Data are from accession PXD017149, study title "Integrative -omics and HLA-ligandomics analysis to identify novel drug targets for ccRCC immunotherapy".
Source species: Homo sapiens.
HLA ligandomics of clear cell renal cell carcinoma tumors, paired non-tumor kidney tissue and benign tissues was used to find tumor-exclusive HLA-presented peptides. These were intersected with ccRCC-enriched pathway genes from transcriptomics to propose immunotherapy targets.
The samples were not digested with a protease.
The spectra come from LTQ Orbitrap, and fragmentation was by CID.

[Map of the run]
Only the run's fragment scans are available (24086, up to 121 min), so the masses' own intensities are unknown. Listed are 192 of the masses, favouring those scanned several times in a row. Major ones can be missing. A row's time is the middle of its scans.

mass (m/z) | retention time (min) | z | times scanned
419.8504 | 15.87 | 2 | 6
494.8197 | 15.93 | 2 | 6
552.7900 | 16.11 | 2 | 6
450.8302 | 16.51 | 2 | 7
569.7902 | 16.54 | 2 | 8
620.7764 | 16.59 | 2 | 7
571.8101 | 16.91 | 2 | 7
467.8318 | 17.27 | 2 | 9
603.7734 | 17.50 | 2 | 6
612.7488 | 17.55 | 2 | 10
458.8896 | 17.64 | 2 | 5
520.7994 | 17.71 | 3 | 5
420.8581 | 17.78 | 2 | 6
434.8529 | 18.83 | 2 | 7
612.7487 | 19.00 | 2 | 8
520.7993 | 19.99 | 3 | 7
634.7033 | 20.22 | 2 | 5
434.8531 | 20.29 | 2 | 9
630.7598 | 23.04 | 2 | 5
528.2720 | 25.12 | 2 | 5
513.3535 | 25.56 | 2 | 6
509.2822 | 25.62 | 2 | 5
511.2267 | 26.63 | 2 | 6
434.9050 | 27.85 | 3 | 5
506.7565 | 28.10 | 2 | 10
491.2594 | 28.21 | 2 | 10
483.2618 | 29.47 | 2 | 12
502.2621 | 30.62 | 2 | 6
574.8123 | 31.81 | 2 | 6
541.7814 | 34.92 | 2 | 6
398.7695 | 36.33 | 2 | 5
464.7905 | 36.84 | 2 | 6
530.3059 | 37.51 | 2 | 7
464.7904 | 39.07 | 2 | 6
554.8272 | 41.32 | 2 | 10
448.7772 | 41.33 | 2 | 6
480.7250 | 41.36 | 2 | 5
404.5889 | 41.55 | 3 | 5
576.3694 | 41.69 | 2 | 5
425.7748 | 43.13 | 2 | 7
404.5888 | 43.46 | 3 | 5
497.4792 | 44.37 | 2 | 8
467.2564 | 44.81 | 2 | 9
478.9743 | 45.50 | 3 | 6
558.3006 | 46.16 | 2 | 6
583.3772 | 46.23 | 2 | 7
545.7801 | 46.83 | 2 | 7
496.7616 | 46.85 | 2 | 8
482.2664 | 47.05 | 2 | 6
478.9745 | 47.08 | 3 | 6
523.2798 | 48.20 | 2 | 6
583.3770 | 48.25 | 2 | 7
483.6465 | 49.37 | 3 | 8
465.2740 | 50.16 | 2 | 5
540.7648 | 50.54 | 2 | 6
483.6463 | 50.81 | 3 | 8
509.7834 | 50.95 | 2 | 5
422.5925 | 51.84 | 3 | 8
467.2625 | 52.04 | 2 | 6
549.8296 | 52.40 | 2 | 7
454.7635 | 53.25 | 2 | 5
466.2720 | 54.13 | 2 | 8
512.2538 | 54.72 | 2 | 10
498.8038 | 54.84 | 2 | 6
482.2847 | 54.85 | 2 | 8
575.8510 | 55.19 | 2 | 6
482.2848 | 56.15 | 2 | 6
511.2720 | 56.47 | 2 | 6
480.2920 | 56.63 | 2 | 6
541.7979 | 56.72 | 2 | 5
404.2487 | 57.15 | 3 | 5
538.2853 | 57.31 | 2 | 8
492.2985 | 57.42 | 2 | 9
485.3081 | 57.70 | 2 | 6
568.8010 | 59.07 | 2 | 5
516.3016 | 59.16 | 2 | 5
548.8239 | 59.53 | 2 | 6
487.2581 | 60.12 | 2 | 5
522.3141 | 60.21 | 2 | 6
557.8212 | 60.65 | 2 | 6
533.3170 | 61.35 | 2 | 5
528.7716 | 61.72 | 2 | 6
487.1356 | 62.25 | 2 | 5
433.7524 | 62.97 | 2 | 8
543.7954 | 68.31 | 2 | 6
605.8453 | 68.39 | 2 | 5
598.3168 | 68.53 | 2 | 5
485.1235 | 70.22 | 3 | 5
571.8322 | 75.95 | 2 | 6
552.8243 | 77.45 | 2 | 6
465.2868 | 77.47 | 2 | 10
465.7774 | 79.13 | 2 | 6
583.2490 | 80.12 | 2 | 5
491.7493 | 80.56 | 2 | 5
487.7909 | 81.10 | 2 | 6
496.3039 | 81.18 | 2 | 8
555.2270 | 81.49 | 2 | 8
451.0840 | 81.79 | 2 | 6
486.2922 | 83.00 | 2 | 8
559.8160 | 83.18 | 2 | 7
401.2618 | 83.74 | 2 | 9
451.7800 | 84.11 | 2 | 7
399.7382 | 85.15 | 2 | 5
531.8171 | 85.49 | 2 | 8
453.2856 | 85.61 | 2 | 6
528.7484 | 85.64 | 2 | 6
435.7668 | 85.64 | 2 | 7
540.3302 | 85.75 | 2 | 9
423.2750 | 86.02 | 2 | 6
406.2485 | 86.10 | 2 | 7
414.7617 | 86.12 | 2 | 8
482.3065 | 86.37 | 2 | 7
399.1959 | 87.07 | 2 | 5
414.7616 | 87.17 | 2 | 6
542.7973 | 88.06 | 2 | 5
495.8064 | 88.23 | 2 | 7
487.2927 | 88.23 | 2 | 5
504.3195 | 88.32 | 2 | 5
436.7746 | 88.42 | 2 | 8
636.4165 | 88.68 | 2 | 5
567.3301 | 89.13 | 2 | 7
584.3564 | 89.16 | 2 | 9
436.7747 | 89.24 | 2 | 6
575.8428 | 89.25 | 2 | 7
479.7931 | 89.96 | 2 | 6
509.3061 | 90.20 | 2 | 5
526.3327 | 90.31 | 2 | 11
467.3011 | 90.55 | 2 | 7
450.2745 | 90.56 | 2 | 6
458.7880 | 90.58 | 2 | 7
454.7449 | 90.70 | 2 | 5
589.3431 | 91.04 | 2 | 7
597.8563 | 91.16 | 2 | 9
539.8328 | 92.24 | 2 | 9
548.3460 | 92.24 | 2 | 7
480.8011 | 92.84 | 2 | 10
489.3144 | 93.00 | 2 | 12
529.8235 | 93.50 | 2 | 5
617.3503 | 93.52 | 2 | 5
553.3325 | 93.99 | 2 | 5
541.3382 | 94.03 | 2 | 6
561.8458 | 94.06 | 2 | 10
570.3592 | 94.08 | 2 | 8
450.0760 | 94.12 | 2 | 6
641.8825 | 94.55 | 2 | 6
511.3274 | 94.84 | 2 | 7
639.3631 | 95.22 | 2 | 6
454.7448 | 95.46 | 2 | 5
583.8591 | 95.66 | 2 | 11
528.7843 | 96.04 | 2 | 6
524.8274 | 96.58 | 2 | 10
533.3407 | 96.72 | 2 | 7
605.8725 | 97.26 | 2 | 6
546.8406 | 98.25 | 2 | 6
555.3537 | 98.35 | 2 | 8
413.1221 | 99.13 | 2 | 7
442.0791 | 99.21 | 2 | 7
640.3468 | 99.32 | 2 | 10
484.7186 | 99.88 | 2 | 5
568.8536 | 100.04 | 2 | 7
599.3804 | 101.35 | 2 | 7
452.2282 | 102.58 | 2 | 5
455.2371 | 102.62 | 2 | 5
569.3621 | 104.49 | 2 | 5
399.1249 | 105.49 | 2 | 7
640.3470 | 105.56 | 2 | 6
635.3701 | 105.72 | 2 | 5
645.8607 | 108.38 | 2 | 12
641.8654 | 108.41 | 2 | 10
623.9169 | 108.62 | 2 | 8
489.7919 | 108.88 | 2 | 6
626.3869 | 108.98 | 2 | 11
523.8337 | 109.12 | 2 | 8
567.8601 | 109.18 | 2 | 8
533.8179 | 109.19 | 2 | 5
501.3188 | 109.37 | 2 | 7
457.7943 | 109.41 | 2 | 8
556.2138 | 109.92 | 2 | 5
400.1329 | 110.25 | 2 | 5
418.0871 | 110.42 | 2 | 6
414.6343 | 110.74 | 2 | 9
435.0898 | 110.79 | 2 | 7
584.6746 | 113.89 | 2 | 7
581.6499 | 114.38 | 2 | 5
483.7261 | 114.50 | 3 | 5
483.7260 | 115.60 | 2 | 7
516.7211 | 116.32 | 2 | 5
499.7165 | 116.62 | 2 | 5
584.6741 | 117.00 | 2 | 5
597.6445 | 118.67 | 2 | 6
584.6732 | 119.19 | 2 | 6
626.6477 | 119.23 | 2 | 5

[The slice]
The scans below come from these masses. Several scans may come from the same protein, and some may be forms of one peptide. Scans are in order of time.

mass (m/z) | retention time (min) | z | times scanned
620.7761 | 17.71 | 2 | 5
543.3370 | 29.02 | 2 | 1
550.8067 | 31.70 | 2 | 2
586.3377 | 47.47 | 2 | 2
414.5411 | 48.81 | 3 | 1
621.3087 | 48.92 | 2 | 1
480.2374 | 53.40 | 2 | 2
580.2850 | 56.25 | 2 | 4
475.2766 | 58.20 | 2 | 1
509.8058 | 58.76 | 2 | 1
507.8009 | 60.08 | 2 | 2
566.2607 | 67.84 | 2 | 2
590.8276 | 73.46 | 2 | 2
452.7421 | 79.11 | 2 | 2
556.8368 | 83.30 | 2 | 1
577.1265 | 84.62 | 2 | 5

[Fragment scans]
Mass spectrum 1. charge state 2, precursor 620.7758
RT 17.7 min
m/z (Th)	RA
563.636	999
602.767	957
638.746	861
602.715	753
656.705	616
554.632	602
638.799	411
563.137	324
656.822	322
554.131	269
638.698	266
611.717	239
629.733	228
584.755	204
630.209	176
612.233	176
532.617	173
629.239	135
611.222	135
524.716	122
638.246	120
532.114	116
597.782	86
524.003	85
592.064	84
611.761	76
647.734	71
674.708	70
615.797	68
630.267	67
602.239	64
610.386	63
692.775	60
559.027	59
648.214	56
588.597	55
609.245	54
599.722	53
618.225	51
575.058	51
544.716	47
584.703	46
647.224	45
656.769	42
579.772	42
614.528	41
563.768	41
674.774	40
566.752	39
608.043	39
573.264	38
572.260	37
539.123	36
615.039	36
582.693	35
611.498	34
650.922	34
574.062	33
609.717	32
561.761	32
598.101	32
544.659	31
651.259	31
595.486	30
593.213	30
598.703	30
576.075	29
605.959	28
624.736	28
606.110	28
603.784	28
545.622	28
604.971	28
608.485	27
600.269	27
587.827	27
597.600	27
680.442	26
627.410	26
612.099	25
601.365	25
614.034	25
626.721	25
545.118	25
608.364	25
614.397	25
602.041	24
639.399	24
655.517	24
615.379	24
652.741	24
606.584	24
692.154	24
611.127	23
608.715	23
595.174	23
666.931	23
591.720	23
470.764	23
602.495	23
Call: no reliable match

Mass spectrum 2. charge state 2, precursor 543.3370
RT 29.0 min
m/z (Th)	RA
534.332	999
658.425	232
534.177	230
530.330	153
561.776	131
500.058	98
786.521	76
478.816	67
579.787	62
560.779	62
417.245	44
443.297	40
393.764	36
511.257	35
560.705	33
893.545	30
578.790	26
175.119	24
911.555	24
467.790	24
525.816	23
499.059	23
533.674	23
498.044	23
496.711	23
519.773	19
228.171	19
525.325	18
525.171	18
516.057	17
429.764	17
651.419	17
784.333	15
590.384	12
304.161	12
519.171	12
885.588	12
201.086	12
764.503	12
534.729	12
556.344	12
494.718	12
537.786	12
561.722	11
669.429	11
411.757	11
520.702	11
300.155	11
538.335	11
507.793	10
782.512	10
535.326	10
Call: EAVKKLIER (confidence 99%)
Peak labels:
534.332	precursor-18^2+
658.425	y5
530.330	y4
786.521	y6
478.816	y8^2+
417.245	y3
443.297	y7^2+
393.764	y6^2+
893.545	b8-18
175.119	y1
911.555	b8
228.171	internal VK
651.419	b6-18
304.161	y2
885.588	y7
201.086	b2
764.503	b7-18
556.344	b5
669.429	b6
300.155	b3
538.335	b5-18
782.512	b7

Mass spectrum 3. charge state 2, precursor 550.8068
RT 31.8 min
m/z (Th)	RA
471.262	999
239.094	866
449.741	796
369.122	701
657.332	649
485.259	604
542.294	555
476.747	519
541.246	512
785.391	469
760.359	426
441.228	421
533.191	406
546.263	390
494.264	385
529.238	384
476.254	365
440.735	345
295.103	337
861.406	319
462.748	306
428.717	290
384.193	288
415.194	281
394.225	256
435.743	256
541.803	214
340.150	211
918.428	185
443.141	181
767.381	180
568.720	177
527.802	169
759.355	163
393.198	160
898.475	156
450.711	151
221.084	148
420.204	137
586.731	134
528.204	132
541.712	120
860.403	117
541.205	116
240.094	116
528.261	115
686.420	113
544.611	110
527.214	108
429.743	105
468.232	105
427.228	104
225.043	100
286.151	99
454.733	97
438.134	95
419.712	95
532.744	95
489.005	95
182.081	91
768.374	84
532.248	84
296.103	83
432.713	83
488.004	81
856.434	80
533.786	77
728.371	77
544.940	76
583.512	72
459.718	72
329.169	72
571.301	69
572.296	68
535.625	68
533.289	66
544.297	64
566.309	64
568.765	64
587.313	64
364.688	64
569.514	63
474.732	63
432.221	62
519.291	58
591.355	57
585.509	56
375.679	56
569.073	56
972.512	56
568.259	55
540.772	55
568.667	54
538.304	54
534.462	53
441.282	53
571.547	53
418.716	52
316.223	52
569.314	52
Call: REENKQIAL (confidence 99%)
Peak labels:
449.741	b7^2+
657.332	b5
485.259	b8^2+
542.294	precursor-17^2+
476.747	b8-17^2+
785.391	b6
441.228	b7-17^2+
529.238	b4
476.254	b8-18^2+
440.735	b7-18^2+
384.193	b6-18^2+
415.194	b3
541.803	precursor-18^2+
767.381	b6-18
393.198	b6^2+
898.475	b7
686.420	y6
286.151	b2
329.169	b5^2+
441.282	internal KQIA
316.223	y3

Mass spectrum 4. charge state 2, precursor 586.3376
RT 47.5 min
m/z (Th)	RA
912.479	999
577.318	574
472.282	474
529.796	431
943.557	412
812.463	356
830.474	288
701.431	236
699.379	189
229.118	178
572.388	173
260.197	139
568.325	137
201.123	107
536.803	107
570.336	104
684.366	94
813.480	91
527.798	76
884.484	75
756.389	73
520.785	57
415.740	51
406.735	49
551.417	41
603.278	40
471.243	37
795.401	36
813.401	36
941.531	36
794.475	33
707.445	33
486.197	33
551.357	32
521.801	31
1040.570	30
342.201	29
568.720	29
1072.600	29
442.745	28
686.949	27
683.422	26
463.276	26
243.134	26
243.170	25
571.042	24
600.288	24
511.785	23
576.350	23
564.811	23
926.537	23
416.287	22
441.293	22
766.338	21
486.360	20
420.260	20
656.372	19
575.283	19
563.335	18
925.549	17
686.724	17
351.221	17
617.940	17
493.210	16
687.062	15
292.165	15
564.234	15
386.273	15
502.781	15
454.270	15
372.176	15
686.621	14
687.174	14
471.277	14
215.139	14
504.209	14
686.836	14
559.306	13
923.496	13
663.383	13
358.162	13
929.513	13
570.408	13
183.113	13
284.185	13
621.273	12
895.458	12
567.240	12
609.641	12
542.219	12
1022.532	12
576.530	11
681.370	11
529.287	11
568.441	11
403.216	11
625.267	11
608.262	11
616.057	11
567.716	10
Call: VEIEERGVKL (confidence 99%)
Peak labels:
912.479	b8
472.282	y8^2+
943.557	y8
812.463	y7-18
830.474	y7
701.431	y6
229.118	b2
572.388	y5
260.197	y2
201.123	a2
536.803	y9^2+
527.798	y9-18^2+
884.484	a8
756.389	b6
520.785	b9^2+
415.740	y7^2+
406.735	y7-18^2+
471.243	b4
795.401	b7-18
1040.570	b9
342.201	b3
1072.600	y9
683.422	y6-18
463.276	y8-18^2+
243.134	internal EI
243.170	y2-17
600.288	b5
511.785	b9-18^2+
926.537	y8-17
416.287	y4
441.293	internal RGVK
925.549	y8-18
351.221	y6^2+
372.176	internal EIE
215.139	internal EI-28
895.458	b8-17

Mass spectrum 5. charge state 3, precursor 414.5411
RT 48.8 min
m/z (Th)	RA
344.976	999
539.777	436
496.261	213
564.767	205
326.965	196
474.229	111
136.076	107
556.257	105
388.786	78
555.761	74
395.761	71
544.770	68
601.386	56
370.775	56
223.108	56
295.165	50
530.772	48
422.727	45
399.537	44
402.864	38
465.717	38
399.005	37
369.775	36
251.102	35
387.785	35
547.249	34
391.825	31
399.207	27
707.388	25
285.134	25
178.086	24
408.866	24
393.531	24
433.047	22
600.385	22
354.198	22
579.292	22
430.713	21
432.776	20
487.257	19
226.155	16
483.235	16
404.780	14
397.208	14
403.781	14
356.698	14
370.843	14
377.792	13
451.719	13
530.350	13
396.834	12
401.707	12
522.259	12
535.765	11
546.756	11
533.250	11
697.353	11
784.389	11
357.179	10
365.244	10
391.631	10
Call: YSFHKFHYL (confidence 99%)
Peak labels:
539.777	y8^2+
496.261	y7^2+
474.229	b7^2+
136.076	immonium Y
555.761	b8^2+
223.108	a2
295.165	y2
530.772	y8-18^2+
422.727	y6^2+
465.717	b7-17^2+
251.102	b2
547.249	b8-17^2+
707.388	y5
408.866	precursor-17^3+
354.198	y5^2+
579.292	y4
546.756	b8-18^2+

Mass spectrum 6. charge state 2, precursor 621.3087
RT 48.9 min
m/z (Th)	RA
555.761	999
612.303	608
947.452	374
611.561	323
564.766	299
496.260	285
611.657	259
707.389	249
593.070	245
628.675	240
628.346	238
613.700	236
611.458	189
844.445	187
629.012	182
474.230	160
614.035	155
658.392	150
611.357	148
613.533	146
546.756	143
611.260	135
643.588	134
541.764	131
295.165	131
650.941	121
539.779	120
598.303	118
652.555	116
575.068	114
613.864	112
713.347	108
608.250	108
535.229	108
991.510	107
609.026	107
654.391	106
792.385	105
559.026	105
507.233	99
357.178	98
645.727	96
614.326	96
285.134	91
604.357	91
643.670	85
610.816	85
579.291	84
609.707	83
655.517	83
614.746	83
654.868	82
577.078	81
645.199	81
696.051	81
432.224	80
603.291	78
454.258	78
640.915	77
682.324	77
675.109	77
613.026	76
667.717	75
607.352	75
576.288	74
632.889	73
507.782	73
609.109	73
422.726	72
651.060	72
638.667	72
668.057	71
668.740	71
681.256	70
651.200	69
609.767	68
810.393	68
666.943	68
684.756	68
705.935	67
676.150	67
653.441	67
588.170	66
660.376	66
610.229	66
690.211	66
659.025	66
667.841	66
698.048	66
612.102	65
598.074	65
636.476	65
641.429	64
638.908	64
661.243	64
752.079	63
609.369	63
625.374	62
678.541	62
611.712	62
Same neutral mass as scan 5, at another charge and at about the same time. Shared peaks include scan 5's b7^2+, b8^2+, y2, y4, y5, y6^2+, y7^2+ and y8^2+.
Call: YSFHKFHYL (confidence 99%)
Peak labels:
555.761	b8^2+
612.303	precursor-18^2+
947.452	b7
496.260	y7^2+
707.389	y5
844.445	y6
474.230	b7^2+
546.756	b8-18^2+
295.165	y2
539.779	y8^2+
535.229	b4
991.510	y7
792.385	b6-18
507.233	a4
579.291	y4
432.224	y3
576.288	internal KFHY
422.726	y6^2+
810.393	b6

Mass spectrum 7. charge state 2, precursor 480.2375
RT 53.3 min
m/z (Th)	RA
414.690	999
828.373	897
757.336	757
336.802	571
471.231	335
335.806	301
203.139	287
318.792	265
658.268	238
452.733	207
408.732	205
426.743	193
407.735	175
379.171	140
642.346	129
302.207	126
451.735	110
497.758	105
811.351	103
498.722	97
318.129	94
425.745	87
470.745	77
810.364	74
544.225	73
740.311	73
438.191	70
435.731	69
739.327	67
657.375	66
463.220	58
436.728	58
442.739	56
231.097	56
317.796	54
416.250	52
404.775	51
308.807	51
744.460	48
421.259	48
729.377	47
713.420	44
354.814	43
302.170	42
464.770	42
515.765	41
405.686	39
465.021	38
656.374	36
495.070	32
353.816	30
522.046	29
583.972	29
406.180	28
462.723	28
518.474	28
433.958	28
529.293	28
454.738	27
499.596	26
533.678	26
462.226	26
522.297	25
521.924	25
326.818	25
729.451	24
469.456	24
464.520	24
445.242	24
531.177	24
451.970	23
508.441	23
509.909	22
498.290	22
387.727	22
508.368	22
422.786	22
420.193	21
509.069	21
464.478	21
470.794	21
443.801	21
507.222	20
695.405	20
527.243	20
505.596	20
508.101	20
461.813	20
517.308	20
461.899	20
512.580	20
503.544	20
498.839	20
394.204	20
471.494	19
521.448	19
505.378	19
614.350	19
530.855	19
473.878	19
Call: TESPENVAL (confidence 99%)
Peak labels:
828.373	b8
757.336	b7
471.231	precursor-18^2+
203.139	y2
658.268	b6
642.346	y6
302.207	y3
811.351	b8-17
318.129	b3
810.364	b8-18
544.225	b5
740.311	b7-17
739.327	b7-18
231.097	b2
416.250	y4
729.377	y7

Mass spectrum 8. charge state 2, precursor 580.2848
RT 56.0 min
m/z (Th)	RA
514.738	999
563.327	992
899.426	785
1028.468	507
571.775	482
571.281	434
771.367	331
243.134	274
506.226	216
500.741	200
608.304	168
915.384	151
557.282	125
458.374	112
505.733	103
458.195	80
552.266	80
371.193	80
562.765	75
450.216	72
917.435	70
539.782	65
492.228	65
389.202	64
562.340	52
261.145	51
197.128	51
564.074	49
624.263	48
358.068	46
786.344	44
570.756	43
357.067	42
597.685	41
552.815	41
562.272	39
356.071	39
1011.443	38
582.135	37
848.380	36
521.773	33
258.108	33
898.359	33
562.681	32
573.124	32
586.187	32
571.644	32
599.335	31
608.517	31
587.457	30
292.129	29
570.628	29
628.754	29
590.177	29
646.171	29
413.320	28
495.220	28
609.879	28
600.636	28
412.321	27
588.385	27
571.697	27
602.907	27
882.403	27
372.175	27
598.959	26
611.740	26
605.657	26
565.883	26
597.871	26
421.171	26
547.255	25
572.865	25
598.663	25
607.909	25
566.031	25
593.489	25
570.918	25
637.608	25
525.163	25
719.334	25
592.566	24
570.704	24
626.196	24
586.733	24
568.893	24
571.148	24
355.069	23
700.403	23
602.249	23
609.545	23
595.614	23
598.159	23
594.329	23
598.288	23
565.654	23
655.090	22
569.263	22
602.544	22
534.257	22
Call: IEDHIYQEL (confidence 99%)
Peak labels:
514.738	b8^2+
899.426	b7
1028.468	b8
571.775	precursor-17^2+
571.281	precursor-18^2+
771.367	b6
243.134	b2
506.226	b8-17^2+
608.304	b5
505.733	b8-18^2+
552.266	y4
371.193	y3-18
450.216	b7^2+
917.435	y7
389.202	y3
261.145	y2
1011.443	b8-17
258.108	internal QE
292.129	internal YQ
495.220	b4
882.403	b7-17
372.175	y3-17
421.171	internal YQE
534.257	y4-18

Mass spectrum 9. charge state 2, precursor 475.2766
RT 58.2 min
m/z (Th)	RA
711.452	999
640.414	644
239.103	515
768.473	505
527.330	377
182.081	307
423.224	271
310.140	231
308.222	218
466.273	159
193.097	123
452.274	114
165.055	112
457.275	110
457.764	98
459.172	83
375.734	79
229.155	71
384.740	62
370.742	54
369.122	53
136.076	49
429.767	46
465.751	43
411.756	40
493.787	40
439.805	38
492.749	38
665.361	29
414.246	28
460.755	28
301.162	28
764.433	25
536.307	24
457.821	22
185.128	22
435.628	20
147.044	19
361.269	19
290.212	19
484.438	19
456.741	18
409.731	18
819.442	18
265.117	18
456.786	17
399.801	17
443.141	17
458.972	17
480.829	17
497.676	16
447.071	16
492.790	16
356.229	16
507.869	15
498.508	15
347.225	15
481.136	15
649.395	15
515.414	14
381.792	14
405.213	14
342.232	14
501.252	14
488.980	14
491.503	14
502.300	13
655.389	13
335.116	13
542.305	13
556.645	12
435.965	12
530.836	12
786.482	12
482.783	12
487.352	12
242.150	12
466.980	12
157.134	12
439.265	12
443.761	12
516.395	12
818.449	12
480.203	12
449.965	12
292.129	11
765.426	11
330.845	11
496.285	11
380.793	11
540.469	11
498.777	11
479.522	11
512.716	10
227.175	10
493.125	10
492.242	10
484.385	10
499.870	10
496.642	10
Call: SGRLLLAGY (confidence 99%)
Peak labels:
711.452	b7
640.414	b6
239.103	y2
768.473	b8
527.330	b5
182.081	y1
423.224	y4
310.140	y3
466.273	precursor-18^2+
375.734	b8-18^2+
384.740	b8^2+
136.076	immonium Y
414.246	b4
301.162	b3
536.307	y5
185.128	internal LA
356.229	b7^2+
347.225	b7-18^2+
649.395	y6
405.213	y4-18
242.150	internal LAG
157.134	internal LA-28
292.129	y3-18
227.175	internal LL

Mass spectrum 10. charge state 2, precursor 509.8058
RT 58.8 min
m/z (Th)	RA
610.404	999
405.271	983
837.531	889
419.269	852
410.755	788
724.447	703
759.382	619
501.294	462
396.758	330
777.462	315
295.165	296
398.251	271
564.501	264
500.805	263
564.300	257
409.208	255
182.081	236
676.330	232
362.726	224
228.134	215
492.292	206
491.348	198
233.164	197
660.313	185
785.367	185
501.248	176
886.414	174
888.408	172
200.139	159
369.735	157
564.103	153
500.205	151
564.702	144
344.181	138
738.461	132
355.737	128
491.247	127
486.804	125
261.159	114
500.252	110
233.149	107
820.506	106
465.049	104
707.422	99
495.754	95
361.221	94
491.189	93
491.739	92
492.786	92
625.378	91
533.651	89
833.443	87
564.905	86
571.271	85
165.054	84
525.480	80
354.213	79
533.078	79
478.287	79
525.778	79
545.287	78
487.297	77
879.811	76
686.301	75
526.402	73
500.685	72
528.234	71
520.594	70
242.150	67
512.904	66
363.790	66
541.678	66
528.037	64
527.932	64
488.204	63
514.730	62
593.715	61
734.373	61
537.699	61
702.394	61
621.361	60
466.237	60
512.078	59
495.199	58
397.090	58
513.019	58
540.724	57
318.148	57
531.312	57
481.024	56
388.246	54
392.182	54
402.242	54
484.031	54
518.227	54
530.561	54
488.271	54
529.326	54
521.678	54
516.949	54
Call: LQRLVNLY (confidence 98%)
Peak labels:
610.404	b5
837.531	b7
419.269	b7^2+
410.755	b7-17^2+
724.447	b6
501.294	precursor-17^2+
777.462	y6
295.165	y2
398.251	b3
500.805	precursor-18^2+
409.208	y3
182.081	y1
362.726	b6^2+
228.134	internal NL
200.139	internal NL-28
491.247	y4-17
820.506	b7-17
707.422	b6-17
354.213	b6-17^2+
242.150	b2
621.361	y5
392.182	y3-17

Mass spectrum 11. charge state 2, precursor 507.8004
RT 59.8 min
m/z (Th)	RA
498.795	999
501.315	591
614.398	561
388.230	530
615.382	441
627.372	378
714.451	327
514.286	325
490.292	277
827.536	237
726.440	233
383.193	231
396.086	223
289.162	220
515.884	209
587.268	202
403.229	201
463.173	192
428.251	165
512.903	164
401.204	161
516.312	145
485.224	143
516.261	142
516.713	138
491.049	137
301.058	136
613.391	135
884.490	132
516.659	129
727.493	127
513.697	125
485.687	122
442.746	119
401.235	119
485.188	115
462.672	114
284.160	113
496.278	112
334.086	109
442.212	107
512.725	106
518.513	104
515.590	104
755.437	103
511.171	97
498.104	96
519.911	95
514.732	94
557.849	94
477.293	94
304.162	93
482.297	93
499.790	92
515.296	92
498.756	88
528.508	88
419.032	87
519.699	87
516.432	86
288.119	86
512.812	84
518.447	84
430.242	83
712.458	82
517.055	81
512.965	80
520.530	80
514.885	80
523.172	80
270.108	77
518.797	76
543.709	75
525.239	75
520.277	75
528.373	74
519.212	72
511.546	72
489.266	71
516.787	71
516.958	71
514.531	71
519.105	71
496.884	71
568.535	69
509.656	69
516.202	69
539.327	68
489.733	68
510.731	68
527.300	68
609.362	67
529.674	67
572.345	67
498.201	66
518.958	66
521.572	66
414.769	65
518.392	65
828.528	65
Call: DATLLIVNR (confidence 99%)
Peak labels:
498.795	precursor-18^2+
501.315	y4
614.398	y5
388.230	y3
627.372	b6
514.286	b5
726.440	b7
383.193	b4-18
289.162	y2
401.204	b4
496.278	b5-18
288.119	b3
270.108	b3-18
609.362	b6-18
414.769	y7^2+
828.528	y7
Probable co-eluting peptide: TSIVVLVER, 2+, precursor 508.31. Ions: y2 304.162, y3 403.229, y4 516.312, b6 613.391, y5 615.382, b7 712.458, y6 714.451, y7 827.536

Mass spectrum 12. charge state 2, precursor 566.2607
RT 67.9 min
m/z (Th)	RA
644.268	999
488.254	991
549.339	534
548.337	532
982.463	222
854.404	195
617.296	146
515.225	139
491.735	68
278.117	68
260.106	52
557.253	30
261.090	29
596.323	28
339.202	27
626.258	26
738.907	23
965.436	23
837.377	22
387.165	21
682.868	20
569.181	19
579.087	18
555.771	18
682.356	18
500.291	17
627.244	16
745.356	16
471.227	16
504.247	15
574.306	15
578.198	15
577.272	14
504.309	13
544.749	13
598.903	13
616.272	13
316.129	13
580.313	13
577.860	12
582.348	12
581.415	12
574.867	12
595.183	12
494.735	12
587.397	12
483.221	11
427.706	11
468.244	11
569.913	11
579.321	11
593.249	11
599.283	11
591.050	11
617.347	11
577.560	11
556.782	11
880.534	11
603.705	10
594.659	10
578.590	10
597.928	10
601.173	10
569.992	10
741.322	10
Call: WEAQEPIQM (confidence 99%)
Peak labels:
644.268	b5
488.254	y4
982.463	b8
854.404	b7
617.296	y5
515.225	b4
278.117	y2
260.106	y2-18
557.253	precursor-18^2+
261.090	y2-17
339.202	internal PIQ
626.258	b5-18
965.436	b8-17
837.377	b7-17
387.165	b3
627.244	b5-17
745.356	y6
471.227	y4-17
616.272	a5
316.129	b2
468.244	internal QEPI
599.283	y5-18
741.322	b6

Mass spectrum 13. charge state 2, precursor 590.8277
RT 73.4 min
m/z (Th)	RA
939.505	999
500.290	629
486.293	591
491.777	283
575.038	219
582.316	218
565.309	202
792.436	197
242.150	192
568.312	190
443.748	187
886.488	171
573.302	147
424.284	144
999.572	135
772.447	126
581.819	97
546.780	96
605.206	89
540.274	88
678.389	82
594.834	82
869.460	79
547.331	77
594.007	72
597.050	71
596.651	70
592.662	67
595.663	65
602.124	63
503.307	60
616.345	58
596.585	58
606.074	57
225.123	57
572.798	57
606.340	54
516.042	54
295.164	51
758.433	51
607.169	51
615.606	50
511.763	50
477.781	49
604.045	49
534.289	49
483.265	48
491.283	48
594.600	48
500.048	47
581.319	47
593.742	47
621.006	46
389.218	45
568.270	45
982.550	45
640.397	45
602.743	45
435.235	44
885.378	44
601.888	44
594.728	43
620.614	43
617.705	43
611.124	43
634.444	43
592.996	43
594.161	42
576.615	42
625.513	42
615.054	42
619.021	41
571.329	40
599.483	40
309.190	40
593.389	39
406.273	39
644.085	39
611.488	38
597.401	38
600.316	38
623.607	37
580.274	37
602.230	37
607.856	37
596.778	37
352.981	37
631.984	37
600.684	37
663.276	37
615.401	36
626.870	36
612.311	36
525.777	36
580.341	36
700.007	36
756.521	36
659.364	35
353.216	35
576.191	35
Call: IQFNLRNLY (confidence 99%)
Peak labels:
939.505	y7
500.290	b8^2+
491.777	b8-17^2+
582.316	precursor-17^2+
565.309	y4
792.436	y6
242.150	b2
443.748	b7^2+
886.488	b7
999.572	b8
772.447	b6
581.819	precursor-18^2+
678.389	y5
869.460	b7-17
616.345	b5
225.123	b2-17
295.164	y2
534.289	y8^2+
491.283	b8-18^2+
389.218	b3
982.550	b8-17
435.235	b7-17^2+
525.777	y8-17^2+

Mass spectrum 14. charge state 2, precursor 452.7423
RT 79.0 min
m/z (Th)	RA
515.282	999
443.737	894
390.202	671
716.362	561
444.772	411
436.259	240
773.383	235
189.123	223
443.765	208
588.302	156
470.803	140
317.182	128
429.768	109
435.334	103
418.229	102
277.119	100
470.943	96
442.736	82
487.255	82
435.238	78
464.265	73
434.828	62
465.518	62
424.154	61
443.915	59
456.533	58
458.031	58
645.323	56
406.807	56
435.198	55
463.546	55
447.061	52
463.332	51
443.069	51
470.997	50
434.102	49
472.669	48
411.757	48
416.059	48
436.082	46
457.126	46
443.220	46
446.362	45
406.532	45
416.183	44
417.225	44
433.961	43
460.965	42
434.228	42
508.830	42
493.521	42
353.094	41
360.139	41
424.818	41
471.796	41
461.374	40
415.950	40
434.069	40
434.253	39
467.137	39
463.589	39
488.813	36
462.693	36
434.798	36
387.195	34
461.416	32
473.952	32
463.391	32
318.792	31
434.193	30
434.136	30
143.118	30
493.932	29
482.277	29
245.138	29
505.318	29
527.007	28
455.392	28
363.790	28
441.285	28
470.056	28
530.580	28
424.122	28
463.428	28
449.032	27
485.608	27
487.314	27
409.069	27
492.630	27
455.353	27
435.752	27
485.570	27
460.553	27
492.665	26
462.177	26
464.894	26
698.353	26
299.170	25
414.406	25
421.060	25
Call: FELPTGAGL (confidence 99%)
Peak labels:
515.282	y6
443.737	precursor-18^2+
390.202	b3
716.362	b7
773.383	b8
189.123	y2
588.302	b5
317.182	y4
418.229	y5
277.119	b2
487.255	b4
645.323	b6
698.353	b7-18
299.170	y4-18

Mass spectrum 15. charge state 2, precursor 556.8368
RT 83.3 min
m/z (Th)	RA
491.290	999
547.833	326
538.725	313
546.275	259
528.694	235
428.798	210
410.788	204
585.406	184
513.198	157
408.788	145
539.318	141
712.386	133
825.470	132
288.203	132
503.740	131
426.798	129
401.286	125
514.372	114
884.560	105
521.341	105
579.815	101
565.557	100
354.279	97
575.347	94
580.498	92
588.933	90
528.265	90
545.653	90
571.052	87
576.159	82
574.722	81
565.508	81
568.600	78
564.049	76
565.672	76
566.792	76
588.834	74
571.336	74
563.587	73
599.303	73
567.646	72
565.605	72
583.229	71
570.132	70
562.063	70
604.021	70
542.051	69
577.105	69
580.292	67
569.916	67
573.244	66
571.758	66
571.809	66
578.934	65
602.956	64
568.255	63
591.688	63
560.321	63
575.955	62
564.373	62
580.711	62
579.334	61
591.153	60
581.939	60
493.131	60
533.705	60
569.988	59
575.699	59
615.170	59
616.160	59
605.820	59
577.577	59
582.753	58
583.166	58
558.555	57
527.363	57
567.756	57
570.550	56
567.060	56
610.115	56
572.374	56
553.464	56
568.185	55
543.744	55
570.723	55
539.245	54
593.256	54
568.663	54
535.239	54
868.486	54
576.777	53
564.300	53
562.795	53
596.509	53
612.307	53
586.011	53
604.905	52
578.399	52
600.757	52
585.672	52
Call: VEDALALIRL (confidence 98%)
Peak labels:
491.290	b9^2+
547.833	precursor-18^2+
585.406	y5
712.386	b7
825.470	b8
288.203	y2
401.286	y3
514.372	y4
884.560	y8
528.265	b5
599.303	b6

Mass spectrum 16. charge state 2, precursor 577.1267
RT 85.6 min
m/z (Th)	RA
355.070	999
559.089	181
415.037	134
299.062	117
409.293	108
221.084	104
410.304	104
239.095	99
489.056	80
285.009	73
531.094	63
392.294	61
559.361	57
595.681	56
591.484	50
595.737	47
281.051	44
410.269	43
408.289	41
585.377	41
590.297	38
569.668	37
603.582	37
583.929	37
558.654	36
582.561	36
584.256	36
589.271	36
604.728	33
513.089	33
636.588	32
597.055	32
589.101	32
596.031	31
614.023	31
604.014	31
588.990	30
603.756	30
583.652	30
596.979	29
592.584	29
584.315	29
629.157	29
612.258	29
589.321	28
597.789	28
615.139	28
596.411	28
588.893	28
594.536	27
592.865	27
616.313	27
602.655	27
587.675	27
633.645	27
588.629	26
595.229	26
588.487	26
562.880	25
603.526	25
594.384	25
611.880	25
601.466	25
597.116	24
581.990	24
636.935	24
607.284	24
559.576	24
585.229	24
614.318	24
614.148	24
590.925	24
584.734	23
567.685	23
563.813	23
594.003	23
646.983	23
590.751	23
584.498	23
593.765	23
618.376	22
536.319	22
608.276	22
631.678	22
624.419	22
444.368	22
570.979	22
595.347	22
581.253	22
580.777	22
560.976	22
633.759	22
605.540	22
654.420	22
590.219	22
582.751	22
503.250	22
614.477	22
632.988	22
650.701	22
Call: no reliable match

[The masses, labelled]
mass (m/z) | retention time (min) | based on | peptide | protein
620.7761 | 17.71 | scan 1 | unlabelled | -
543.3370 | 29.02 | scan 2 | EAVKKLIER | MYO1D
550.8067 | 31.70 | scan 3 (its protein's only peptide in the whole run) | REENKQIAL | TOP1 (rests on one peptide)
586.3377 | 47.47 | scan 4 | VEIEERGVKL | SEPTIN2
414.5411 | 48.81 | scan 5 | YSFHKFHYL | HLA-DPA1
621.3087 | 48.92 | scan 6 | YSFHKFHYL | HLA-DPA1
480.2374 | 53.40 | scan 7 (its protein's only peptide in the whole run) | TESPENVAL | UTP25 (rests on one peptide)
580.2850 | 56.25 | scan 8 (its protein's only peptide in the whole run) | IEDHIYQEL | TCEA3 (rests on one peptide)
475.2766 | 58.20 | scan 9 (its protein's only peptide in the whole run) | SGRLLLAGY | GNB2 (or a close relative) (rests on one peptide)
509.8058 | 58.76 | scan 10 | LQRLVNLY | ARHGEF2
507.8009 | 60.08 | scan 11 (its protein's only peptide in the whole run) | DATLLIVNR | RNF40 (rests on one peptide)
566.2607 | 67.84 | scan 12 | WEAQEPIQM | HLA-DPA1
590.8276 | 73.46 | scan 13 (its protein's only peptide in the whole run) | IQFNLRNLY | PNPLA2 (rests on one peptide)
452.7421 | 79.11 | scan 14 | FELPTGAGL | APOB
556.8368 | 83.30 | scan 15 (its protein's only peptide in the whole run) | VEDALALIRL | PNO1 (rests on one peptide)
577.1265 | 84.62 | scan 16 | unlabelled | -

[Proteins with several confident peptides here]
- Scans 5, 6 and 12: 2 peptides of HLA class II histocompatibility antigen, DP alpha 1 chain (HLA-DPA1, P20036). These scans cover residues 174-182 and 209-217 of its 260 residues.